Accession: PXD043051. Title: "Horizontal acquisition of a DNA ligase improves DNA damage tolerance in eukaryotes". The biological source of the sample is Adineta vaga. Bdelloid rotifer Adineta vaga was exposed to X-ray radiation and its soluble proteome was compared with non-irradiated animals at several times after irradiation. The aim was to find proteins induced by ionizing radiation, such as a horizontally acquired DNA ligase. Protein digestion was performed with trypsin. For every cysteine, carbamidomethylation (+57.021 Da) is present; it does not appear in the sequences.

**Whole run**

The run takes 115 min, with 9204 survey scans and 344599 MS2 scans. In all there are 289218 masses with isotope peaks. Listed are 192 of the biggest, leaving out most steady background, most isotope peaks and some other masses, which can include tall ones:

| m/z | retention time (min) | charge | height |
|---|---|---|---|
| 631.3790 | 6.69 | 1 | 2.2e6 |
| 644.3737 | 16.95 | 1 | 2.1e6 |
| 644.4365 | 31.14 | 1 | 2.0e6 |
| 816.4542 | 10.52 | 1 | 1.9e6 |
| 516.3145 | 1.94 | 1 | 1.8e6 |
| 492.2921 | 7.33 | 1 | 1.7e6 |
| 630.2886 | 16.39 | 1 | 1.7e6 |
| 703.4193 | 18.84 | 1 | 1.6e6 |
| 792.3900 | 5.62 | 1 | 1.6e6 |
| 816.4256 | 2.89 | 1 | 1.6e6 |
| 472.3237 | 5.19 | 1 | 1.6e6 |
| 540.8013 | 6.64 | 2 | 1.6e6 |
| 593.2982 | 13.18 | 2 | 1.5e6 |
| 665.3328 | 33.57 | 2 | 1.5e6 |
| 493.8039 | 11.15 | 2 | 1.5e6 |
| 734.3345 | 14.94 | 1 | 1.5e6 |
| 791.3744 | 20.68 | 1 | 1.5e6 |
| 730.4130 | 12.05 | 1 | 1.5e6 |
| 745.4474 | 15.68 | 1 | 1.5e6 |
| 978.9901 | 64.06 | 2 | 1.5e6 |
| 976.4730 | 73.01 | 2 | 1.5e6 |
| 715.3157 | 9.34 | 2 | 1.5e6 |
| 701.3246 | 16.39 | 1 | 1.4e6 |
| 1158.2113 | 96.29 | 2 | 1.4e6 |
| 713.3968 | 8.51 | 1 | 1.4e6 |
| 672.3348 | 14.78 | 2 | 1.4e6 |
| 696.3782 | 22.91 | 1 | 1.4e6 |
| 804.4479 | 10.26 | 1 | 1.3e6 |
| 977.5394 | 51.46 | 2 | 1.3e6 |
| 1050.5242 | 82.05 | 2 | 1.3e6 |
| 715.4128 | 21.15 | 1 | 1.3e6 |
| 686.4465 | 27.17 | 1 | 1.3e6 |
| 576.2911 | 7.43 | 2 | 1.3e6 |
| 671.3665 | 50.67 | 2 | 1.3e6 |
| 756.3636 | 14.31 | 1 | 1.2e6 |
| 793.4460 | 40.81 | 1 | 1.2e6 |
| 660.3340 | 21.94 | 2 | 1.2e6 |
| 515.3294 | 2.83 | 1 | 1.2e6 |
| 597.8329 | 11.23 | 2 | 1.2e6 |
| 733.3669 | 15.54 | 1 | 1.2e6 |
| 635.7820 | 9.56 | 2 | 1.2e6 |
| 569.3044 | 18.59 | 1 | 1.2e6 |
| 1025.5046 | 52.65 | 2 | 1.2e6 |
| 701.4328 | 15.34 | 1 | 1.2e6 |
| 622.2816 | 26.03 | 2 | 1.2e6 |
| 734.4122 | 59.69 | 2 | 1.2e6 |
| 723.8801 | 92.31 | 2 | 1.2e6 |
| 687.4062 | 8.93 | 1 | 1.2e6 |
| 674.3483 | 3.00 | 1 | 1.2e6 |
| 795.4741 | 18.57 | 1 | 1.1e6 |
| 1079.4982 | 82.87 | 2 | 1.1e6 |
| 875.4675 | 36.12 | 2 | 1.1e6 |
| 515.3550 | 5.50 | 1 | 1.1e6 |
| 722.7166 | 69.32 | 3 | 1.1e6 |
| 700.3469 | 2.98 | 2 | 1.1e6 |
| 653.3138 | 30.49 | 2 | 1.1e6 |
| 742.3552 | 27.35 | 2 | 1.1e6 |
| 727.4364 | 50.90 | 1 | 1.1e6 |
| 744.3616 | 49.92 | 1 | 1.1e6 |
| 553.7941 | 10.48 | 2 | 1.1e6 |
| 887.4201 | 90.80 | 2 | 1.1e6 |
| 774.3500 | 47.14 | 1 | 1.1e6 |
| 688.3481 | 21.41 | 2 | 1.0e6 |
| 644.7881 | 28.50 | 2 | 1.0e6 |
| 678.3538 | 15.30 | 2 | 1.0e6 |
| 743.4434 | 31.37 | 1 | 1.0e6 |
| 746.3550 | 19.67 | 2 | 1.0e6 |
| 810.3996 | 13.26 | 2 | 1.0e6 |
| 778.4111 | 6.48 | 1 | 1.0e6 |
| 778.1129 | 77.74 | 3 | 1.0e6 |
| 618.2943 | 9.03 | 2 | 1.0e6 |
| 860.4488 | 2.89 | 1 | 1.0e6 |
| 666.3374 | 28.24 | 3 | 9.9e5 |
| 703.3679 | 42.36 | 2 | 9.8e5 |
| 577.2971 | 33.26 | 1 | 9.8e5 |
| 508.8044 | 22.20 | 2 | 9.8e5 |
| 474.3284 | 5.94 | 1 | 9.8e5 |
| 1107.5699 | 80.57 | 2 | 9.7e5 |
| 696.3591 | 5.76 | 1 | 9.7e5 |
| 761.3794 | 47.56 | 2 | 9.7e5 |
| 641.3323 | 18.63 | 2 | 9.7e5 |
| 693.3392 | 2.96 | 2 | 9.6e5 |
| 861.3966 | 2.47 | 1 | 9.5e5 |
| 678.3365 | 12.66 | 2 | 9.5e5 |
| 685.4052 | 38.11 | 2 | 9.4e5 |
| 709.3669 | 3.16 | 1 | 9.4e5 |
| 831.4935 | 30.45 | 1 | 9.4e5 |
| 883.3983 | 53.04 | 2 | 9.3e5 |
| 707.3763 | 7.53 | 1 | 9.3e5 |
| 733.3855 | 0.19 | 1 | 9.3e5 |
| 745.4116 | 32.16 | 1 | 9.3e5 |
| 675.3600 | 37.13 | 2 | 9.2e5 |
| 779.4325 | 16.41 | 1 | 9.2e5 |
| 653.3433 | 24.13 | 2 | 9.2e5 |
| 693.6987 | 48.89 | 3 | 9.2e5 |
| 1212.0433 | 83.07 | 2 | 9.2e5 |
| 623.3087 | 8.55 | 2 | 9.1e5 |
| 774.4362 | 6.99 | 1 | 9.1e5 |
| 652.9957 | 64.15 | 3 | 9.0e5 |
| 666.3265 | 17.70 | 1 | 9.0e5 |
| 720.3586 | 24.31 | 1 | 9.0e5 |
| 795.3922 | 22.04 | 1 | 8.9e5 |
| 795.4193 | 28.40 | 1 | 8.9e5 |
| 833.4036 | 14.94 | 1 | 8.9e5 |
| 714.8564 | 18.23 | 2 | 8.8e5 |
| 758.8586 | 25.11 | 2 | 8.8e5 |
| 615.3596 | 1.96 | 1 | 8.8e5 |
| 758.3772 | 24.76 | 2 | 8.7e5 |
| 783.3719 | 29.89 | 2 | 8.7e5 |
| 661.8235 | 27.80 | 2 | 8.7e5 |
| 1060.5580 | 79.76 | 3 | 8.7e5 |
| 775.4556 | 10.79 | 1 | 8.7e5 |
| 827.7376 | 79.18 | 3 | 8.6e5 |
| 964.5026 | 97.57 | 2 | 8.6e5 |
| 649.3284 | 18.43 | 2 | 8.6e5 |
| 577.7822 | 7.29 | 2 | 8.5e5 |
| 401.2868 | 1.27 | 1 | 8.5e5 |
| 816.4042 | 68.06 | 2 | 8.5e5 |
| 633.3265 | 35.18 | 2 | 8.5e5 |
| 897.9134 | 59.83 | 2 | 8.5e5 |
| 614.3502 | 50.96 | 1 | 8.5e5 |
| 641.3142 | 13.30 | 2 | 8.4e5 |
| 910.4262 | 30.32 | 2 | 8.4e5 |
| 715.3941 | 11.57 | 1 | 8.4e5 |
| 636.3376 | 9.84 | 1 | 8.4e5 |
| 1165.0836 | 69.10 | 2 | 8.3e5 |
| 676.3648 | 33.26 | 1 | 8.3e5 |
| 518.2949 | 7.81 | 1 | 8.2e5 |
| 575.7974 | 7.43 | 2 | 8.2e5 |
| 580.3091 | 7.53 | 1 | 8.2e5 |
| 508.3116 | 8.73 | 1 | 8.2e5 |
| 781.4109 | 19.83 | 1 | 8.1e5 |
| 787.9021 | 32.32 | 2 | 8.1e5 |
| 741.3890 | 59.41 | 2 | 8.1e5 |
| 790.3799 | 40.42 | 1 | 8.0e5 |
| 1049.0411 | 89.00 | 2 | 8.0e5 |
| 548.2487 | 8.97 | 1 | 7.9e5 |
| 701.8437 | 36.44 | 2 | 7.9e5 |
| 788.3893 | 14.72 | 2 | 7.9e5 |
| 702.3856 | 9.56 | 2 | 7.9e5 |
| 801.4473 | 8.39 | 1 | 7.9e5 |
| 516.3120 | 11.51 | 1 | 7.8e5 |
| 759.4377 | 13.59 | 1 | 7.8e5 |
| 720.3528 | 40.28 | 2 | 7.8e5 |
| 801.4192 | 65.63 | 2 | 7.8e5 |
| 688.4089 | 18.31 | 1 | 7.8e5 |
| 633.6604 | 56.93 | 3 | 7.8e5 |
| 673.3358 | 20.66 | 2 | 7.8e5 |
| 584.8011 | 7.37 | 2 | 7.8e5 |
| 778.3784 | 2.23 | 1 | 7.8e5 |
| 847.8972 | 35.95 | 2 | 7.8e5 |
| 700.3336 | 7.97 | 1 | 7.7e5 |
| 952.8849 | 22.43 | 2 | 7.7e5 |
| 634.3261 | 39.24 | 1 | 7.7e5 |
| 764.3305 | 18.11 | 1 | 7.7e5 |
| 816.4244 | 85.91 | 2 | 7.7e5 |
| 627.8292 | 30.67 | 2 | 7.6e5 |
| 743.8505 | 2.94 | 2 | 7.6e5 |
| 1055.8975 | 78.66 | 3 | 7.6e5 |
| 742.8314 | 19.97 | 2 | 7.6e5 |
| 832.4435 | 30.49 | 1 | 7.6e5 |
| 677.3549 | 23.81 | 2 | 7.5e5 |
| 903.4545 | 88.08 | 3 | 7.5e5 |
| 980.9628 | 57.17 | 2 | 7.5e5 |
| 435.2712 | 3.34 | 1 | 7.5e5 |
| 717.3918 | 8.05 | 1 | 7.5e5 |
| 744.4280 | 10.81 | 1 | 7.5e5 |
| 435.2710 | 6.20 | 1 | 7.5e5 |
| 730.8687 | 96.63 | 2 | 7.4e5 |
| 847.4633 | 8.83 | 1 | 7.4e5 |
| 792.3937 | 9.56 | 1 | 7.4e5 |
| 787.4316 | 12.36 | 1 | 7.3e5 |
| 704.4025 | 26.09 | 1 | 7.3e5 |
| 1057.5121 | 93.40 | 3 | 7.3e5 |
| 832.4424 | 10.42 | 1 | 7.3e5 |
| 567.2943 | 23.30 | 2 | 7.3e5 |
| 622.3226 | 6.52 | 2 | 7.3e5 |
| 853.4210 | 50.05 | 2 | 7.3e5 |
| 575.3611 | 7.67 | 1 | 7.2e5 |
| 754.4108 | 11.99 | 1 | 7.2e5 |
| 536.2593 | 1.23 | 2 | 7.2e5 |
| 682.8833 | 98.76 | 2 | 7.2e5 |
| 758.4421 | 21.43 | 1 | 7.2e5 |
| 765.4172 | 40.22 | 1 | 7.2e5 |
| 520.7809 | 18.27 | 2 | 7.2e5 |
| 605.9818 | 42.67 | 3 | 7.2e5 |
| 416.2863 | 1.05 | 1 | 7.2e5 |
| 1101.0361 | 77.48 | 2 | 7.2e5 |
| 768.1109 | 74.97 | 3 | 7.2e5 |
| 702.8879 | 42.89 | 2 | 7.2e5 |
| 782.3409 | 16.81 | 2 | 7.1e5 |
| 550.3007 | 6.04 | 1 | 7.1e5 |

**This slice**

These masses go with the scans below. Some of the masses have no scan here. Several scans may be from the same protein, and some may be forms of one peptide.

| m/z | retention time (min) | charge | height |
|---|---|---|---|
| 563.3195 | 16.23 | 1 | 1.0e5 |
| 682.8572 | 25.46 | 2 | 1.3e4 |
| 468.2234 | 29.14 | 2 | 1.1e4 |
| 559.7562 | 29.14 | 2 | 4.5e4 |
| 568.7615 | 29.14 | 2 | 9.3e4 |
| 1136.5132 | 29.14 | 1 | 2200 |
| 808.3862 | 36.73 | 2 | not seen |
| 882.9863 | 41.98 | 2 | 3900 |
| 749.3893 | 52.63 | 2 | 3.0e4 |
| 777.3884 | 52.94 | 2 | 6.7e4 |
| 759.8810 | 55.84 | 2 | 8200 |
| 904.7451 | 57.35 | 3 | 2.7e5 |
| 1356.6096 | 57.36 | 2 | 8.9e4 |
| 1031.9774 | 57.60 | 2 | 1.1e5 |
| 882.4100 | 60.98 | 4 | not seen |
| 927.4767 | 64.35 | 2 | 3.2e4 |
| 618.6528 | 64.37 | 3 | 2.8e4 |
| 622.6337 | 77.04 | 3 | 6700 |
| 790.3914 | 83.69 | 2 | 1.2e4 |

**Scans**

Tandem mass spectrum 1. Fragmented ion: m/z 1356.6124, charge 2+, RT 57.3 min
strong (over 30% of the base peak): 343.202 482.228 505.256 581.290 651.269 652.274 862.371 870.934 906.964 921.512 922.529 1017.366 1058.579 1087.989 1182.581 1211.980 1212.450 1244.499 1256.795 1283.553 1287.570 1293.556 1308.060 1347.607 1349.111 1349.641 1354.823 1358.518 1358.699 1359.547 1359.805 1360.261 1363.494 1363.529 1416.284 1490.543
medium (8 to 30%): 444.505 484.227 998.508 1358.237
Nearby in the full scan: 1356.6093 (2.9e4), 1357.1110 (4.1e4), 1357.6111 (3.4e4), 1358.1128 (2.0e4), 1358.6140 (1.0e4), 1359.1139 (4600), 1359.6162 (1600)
Interpretation: SGVYNEPDCSSTELDHGVLAVGYDK [very likely]
Identified fragments: 482.228 y4, 581.290 y5, 862.371 b8, 921.512 y9, 1058.579 y10, 1087.989 y20-NH3^2, 1283.553 b24^2, 1347.607 p-H2O^2

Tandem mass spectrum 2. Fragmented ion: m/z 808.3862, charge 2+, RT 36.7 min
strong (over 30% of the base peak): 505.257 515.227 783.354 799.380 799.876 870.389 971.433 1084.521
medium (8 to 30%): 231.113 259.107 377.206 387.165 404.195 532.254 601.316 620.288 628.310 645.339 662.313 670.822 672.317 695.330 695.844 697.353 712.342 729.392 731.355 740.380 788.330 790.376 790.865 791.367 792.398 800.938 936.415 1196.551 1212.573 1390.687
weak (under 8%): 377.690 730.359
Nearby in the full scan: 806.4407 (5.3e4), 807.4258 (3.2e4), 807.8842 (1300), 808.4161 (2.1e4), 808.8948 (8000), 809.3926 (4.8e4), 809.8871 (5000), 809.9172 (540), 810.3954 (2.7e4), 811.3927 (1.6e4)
Interpretation: none found

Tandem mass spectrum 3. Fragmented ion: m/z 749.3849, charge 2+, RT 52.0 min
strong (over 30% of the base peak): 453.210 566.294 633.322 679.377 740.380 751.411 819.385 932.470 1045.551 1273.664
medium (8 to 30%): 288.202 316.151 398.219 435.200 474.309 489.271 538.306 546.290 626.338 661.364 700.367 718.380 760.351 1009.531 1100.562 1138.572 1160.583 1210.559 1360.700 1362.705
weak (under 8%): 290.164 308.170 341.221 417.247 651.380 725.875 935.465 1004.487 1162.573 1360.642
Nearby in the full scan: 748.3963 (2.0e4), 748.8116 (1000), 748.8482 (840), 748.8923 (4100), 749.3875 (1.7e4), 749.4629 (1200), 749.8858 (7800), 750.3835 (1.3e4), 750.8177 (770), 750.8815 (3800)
Interpretation: HSLDLLADSEEIR [near certain]
Identified fragments: 288.202 y2, 316.151 int SLD, 417.247 y3, 435.200 b4-H2O, 453.210 b4, 546.290 y4, 566.294 b5, 633.322 y5, 651.380 a6, 661.364 b6-H2O, 679.377 b6, 740.380 p-H2O^2, 819.385 y7, 932.470 y8, 1045.551 y9, 1160.583 y10, 1210.559 b11, 1273.664 y11, 1360.700 y12

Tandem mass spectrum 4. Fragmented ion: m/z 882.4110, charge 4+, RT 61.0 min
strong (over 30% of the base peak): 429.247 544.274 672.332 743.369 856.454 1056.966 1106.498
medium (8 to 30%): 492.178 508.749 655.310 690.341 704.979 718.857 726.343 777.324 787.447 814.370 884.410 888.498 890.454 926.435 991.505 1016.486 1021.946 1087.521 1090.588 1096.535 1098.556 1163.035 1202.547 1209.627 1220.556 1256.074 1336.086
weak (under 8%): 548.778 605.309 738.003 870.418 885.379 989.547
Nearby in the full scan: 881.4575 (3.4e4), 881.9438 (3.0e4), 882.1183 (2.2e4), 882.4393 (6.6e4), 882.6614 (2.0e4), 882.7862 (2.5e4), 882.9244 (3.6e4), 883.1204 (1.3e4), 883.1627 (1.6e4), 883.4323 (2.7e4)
Interpretation: none found

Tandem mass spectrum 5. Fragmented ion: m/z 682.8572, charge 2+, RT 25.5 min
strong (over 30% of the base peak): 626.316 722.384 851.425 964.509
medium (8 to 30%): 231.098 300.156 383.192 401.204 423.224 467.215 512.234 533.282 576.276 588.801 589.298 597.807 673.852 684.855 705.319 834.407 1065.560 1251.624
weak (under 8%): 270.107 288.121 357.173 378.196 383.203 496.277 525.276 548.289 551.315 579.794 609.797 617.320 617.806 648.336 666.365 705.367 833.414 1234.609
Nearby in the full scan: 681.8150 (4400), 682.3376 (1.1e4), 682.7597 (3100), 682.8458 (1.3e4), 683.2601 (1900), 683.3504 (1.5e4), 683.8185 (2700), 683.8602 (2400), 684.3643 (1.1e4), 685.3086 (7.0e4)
Interpretation: IGETIEGNKFEK [near certain]
Identified fragments: 231.098 int ET, 270.107 int GET-H2O, 288.121 int GET, 300.156 b3, 383.192 b4-H2O, 401.204 b4, 423.224 y3, 496.277 b5-H2O, 533.282 y9^2, 551.315 y4, 588.801 y10-H2O^2, 589.298 y10-NH3^2, 597.807 y10^2, 609.797 b11^2, 617.806 y11-NH3^2, 626.316 y11^2, 648.336 y5-NH3, 673.852 p-H2O^2, 705.367 y6-NH3, 722.384 y6, 833.414 y7-H2O, 834.407 y7-NH3, 851.425 y7, 964.509 y8, 1065.560 y9, 1234.609 y11-NH3, 1251.624 y11

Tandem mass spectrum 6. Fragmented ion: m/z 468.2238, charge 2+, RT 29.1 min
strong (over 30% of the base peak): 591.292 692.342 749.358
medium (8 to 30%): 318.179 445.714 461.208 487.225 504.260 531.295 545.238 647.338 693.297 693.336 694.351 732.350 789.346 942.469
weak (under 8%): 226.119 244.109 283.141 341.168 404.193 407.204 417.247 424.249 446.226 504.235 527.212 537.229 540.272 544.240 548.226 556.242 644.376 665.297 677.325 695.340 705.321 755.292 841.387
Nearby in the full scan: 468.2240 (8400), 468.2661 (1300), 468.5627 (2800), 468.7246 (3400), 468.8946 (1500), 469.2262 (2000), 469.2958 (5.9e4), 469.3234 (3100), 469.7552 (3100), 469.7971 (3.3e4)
Interpretation: WGTSWGNK [near certain]
Identified fragments: 244.109 b2, 318.179 y3, 504.260 y4, 591.292 y5, 692.342 y6, 749.358 y7

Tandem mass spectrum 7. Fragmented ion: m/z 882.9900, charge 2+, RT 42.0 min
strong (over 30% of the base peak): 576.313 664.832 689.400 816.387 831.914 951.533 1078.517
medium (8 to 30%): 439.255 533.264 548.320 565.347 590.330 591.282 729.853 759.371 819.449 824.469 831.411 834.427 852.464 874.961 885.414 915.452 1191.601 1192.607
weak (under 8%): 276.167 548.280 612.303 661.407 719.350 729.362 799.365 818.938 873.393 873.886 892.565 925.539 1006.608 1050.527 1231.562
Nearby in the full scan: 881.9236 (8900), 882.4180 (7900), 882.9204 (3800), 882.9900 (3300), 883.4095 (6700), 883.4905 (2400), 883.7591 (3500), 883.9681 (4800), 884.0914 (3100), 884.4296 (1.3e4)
Interpretation: KHSVLTILNPAPMSEK [likely]
Identified fragments: 548.320 b5-NH3, 565.347 b5, 591.282 y5, 759.371 y7, 818.938 y15^2, 892.565 b8, 1006.608 b9

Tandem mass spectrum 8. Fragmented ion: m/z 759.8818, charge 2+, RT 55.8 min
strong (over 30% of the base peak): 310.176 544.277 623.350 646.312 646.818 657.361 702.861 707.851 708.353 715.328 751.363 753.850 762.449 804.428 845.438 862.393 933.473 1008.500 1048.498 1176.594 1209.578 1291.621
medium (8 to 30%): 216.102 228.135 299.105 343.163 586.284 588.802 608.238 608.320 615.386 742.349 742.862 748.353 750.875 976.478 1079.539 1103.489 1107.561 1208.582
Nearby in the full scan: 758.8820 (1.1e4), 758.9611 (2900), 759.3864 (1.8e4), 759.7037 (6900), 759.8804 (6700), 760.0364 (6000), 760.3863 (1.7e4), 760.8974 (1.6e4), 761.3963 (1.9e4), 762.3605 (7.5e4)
Interpretation: NLDKDEFISFYK [near certain]
Identified fragments: 228.135 b2, 310.176 y2, 343.163 b3, 544.277 y4, 586.284 b5, 588.802 y9^2, 646.312 y10^2, 646.818 y10^2+i, 657.361 y5, 702.861 y11^2, 715.328 b6, 750.875 p-H2O^2, 751.363 p-NH3^2, 804.428 y6, 862.393 b7, 933.473 y7, 1048.498 y8, 1176.594 y9, 1209.578 b10, 1291.621 y10

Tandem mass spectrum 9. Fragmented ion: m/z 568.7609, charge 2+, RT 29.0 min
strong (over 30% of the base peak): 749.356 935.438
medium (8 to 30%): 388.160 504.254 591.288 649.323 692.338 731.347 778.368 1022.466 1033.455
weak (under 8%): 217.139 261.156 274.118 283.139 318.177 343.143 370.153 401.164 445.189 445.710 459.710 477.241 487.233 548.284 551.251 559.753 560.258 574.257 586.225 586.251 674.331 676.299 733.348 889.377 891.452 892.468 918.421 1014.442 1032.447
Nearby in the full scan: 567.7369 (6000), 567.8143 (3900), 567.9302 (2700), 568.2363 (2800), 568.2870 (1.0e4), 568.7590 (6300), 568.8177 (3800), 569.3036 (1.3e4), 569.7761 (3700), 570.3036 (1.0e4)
Compared with scan 6, the neutral mass is about 201.07 Da heavier. The two peak together, so the shorter may have broken off the longer in the ion source. Shared peaks include that scan's y3, y4, y5, y6 and y7. Shifted by that mass: that scan's b2 to 445.189 (b4 here).
Interpretation: NSWGTSWGNK [near certain]
Identified fragments: 261.156 y2, 274.118 int SW, 318.177 y3, 370.153 b3-H2O, 388.160 b3, 445.189 b4, 459.710 y8-NH3^2, 487.233 y4-NH3, 504.254 y4, 559.753 p-H2O^2, 560.258 p-H2O^2+i, 574.257 y5-NH3, 591.288 y5, 674.331 y6-H2O, 692.338 y6, 731.347 y7-H2O, 749.356 y7, 918.421 y8-NH3, 935.438 y8, 1022.466 y9

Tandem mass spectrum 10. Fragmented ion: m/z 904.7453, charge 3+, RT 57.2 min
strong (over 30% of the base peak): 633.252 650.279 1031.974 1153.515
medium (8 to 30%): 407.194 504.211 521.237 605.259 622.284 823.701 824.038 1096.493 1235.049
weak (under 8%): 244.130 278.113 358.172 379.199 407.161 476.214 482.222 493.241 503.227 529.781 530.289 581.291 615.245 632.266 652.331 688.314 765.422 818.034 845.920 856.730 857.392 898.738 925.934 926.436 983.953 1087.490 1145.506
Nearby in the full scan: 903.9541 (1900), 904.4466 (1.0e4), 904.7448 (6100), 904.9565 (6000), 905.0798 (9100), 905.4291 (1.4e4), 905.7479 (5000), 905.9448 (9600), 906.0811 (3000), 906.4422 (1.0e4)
Interpretation: SGVYNEPDCSSTELDHGVLAVGYDK [very likely]
Identified fragments: 244.130 b3, 278.113 int YN, 379.199 a4, 407.194 b4, 482.222 y4, 493.241 a5, 503.227 b5-H2O, 504.211 b5-NH3, 521.237 b5, 529.781 y10^2, 581.291 y5, 622.284 a6, 632.266 b6-H2O, 633.252 b6-NH3, 650.279 b6, 652.331 y6, 765.422 y7, 823.701 y22^3, 824.038 y22^3+i, 845.920 y16^2, 856.730 y23^3, 898.738 p-H2O^3, 925.934 y17^2, 926.436 y17^2+i, 1031.974 y19^2, 1087.490 y20-H2O^2, 1096.493 y20^2, 1153.515 y21^2, 1235.049 y22^2

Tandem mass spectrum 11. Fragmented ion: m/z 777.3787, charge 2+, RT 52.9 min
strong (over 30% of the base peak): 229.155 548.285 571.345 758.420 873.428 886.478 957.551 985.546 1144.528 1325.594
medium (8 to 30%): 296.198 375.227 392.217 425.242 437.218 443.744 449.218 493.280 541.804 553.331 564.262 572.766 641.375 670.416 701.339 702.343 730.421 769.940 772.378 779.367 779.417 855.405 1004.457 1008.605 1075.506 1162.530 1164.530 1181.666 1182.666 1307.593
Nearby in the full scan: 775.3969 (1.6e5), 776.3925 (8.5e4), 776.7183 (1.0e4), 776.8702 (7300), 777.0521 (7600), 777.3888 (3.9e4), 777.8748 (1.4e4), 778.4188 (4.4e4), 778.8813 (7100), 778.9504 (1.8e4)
Interpretation: KNQCGIATMASYPL [near certain]
Identified fragments: 229.155 y2, 392.217 y3, 437.218 b8^2, 572.766 b11-H2O^2, 701.339 b6, 772.378 b7, 855.405 b8-H2O, 873.428 b8, 1004.457 b9, 1075.506 b10, 1144.528 b11-H2O, 1162.530 b11, 1307.593 b12-H2O, 1325.594 b12

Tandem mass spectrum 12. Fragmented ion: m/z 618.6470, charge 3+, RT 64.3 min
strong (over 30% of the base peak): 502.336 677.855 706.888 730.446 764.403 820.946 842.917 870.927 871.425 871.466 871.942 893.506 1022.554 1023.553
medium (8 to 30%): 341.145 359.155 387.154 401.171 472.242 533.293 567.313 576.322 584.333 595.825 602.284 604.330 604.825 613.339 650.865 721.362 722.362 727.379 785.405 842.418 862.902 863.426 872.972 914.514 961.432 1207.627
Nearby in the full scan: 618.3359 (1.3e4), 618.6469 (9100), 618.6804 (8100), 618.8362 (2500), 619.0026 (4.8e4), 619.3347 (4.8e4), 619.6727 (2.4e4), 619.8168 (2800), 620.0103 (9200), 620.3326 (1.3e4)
Interpretation: LGDDVFGQDYLENLKK [very likely]
Identified fragments: 387.154 int GDDV, 401.171 b4, 502.336 y4, 677.855 y11^2, 842.418 y14^2, 842.917 y14^2+i, 870.927 y15^2, 871.425 y15^2+i, 1022.554 y8, 1023.553 y8+i, 1207.627 y10

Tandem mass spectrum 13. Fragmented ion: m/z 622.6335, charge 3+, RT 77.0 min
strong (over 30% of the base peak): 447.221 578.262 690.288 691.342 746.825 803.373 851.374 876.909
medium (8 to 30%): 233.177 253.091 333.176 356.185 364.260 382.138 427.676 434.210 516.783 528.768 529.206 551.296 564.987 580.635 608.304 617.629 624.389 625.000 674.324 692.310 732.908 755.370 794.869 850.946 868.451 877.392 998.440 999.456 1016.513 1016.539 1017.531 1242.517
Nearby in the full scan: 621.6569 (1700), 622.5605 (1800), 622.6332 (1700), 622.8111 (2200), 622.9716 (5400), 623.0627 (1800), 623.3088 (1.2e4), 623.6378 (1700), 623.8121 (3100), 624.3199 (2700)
Interpretation: LFLLHDEFCLMNADK [near certain]
Identified fragments: 253.091 int HD, 333.176 y3, 382.138 int HDE, 447.221 y4, 529.206 int HDEF, 578.262 y5, 624.389 b5, 674.324 y6-NH3, 690.288 y11^2, 691.342 y6, 746.825 y12^2, 794.869 y13-NH3^2, 803.373 y13^2, 851.374 y7, 868.451 b7, 876.909 y14^2, 998.440 y8, 1242.517 y10

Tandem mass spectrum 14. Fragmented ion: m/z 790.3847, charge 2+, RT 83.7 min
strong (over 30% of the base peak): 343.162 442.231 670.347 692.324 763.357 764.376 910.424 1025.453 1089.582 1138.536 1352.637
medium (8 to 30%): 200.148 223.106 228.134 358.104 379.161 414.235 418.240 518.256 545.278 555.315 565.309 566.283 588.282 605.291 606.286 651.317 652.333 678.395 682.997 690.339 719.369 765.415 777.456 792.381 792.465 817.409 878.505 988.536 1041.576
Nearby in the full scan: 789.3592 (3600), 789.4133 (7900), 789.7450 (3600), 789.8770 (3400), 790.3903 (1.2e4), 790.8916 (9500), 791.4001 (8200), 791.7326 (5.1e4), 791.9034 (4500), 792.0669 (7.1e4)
Interpretation: NLDVIDQVM[Oxidation]ELM[Oxidation]K [toss-up]
Identified fragments: 228.134 b2, 343.162 b3, 414.235 a4, 442.231 b4, 518.256 y4-H2O, 555.315 b5, 652.333 b6-H2O, 670.347 b6, 764.376 y6-H2O, 910.424 y7, 1025.453 y8, 1138.536 y9, 1352.637 y11

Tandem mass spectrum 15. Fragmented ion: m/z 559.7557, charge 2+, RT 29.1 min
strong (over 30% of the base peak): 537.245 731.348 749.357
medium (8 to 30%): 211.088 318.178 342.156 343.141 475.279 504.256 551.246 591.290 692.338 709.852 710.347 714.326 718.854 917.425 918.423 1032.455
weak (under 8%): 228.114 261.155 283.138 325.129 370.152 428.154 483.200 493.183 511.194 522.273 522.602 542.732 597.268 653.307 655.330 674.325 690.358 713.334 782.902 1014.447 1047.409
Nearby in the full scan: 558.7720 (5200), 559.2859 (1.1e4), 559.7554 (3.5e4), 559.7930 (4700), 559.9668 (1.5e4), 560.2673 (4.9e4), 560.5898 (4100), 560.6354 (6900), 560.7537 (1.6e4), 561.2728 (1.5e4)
Relative to scan 9, this peptide measures about 18.01 Da lighter. Recurring here: that scan's y2, y3, y4 and y5. Moved by the same mass: scan 9's y6 to 674.325, y7 to 731.348, y8 to 917.425.
Interpretation: NSWGT[Dehydrated]SWGNK [likely]; NS[Dehydrated]WGTSWGNK [long shot]
Identified fragments (top candidate): 261.155 y2, 318.178 y3, 370.152 b3-H2O, 428.154 b4-NH3, 504.256 y4, 511.194 b5-NH3, 551.246 p-NH3^2, 591.290 y5, 674.325 y6, 713.334 y7-H2O, 714.326 y7-NH3, 731.348 y7, 917.425 y8, 918.423 y8+i

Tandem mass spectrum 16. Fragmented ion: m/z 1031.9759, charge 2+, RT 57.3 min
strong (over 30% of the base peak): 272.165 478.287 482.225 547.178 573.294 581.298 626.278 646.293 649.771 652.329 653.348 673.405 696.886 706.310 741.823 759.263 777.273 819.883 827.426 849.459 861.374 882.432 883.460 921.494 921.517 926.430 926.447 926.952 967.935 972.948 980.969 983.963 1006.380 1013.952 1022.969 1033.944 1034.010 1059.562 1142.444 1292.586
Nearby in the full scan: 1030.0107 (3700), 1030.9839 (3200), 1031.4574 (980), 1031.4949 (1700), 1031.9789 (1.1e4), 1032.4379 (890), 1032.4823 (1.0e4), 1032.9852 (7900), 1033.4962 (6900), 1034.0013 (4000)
Against scan 1, the neutral mass is about 649.27 Da lighter. The peaks in common include that scan's y4, y5 and y9.
Interpretation: PDCSSTELDHGVLAVGYDK [very likely]
Identified fragments: 482.225 y4, 547.178 b5, 581.298 y5, 649.771 b12^2, 652.329 y6, 706.310 b13^2, 741.823 b14^2, 759.263 b7-H2O, 777.273 b7, 819.883 b16^2, 921.494 y9, 1022.969 p-H2O^2, 1142.444 b10

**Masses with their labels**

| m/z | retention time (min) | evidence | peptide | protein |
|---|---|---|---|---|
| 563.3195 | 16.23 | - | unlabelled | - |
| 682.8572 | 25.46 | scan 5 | IGETIEGNKFEK | Ribokinase (A0A814GSL4) |
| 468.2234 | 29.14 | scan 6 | WGTSWGNK | Peptidase C1A papain C-terminal domain-containing protein (A0A815RQ64) |
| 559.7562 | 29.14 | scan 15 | NSWGT[Dehydrated]SWGNK (site uncertain) | Peptidase C1A papain C-terminal domain-containing protein (A0A815RQ64) |
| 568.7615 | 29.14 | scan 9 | NSWGTSWGNK | Peptidase C1A papain C-terminal domain-containing protein (A0A815RQ64) |
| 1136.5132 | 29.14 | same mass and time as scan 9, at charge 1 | NSWGTSWGNK | Peptidase C1A papain C-terminal domain-containing protein (A0A815RQ64) |
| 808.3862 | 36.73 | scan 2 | unlabelled | - |
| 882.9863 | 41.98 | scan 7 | KHSVLTILNPAPMSEK (uncertain) | Ribokinase (A0A814GSL4), if the peptide is right |
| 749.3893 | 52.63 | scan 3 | HSLDLLADSEEIR | Phosphoinositide phospholipase C (A0A814FGQ3) |
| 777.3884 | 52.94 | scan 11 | KNQCGIATMASYPL | Peptidase C1A papain C-terminal domain-containing protein (A0A815RQ64) |
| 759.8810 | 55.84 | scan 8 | NLDKDEFISFYK | Phosphoinositide phospholipase C (A0A814FGQ3) |
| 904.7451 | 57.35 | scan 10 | SGVYNEPDCSSTELDHGVLAVGYDK | Peptidase C1A papain C-terminal domain-containing protein (A0A815RQ64) |
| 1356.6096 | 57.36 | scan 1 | SGVYNEPDCSSTELDHGVLAVGYDK | Peptidase C1A papain C-terminal domain-containing protein (A0A815RQ64) |
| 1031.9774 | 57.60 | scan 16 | PDCSSTELDHGVLAVGYDK | Peptidase C1A papain C-terminal domain-containing protein (A0A815RQ64) |
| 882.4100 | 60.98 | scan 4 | unlabelled | - |
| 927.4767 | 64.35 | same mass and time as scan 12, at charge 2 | LGDDVFGQDYLENLKK | Ribokinase (A0A814GSL4) |
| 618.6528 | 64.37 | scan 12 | LGDDVFGQDYLENLKK | Ribokinase (A0A814GSL4) |
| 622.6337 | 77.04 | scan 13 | LFLLHDEFCLMNADK | Phosphoinositide phospholipase C (A0A814FGQ3) |
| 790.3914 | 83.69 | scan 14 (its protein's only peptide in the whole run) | NLDVIDQVM[Oxidation]ELM[Oxidation]K (only a guess) | Deacetylase sirtuin-type domain-containing protein (A0A814XIU0), if the peptide is right (rests on one peptide) |

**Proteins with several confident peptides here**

- Scans 1, 6, 9, 10, 11, 15 and 16: 5 peptides of Peptidase C1A papain C-terminal domain-containing protein (XAT740_LOCUS38536, A0A815RQ64, Adineta ricciae). These scans cover residues 173-197, 208-217 and 227-240 of its 241 residues.
- Scans 3, 8 and 13: 3 peptides of Phosphoinositide phospholipase C (EDS130_LOCUS13905, A0A814FGQ3, Adineta ricciae). These scans cover residues 116-128, 212-223 and 365-379 of its 825 residues.
- Scans 5 and 12: 2 peptides of Ribokinase (EDS130_LOCUS18681, A0A814GSL4, Adineta ricciae). These scans cover residues 31-42 and 68-83 of its 333 residues. Scan 7 may belong here too.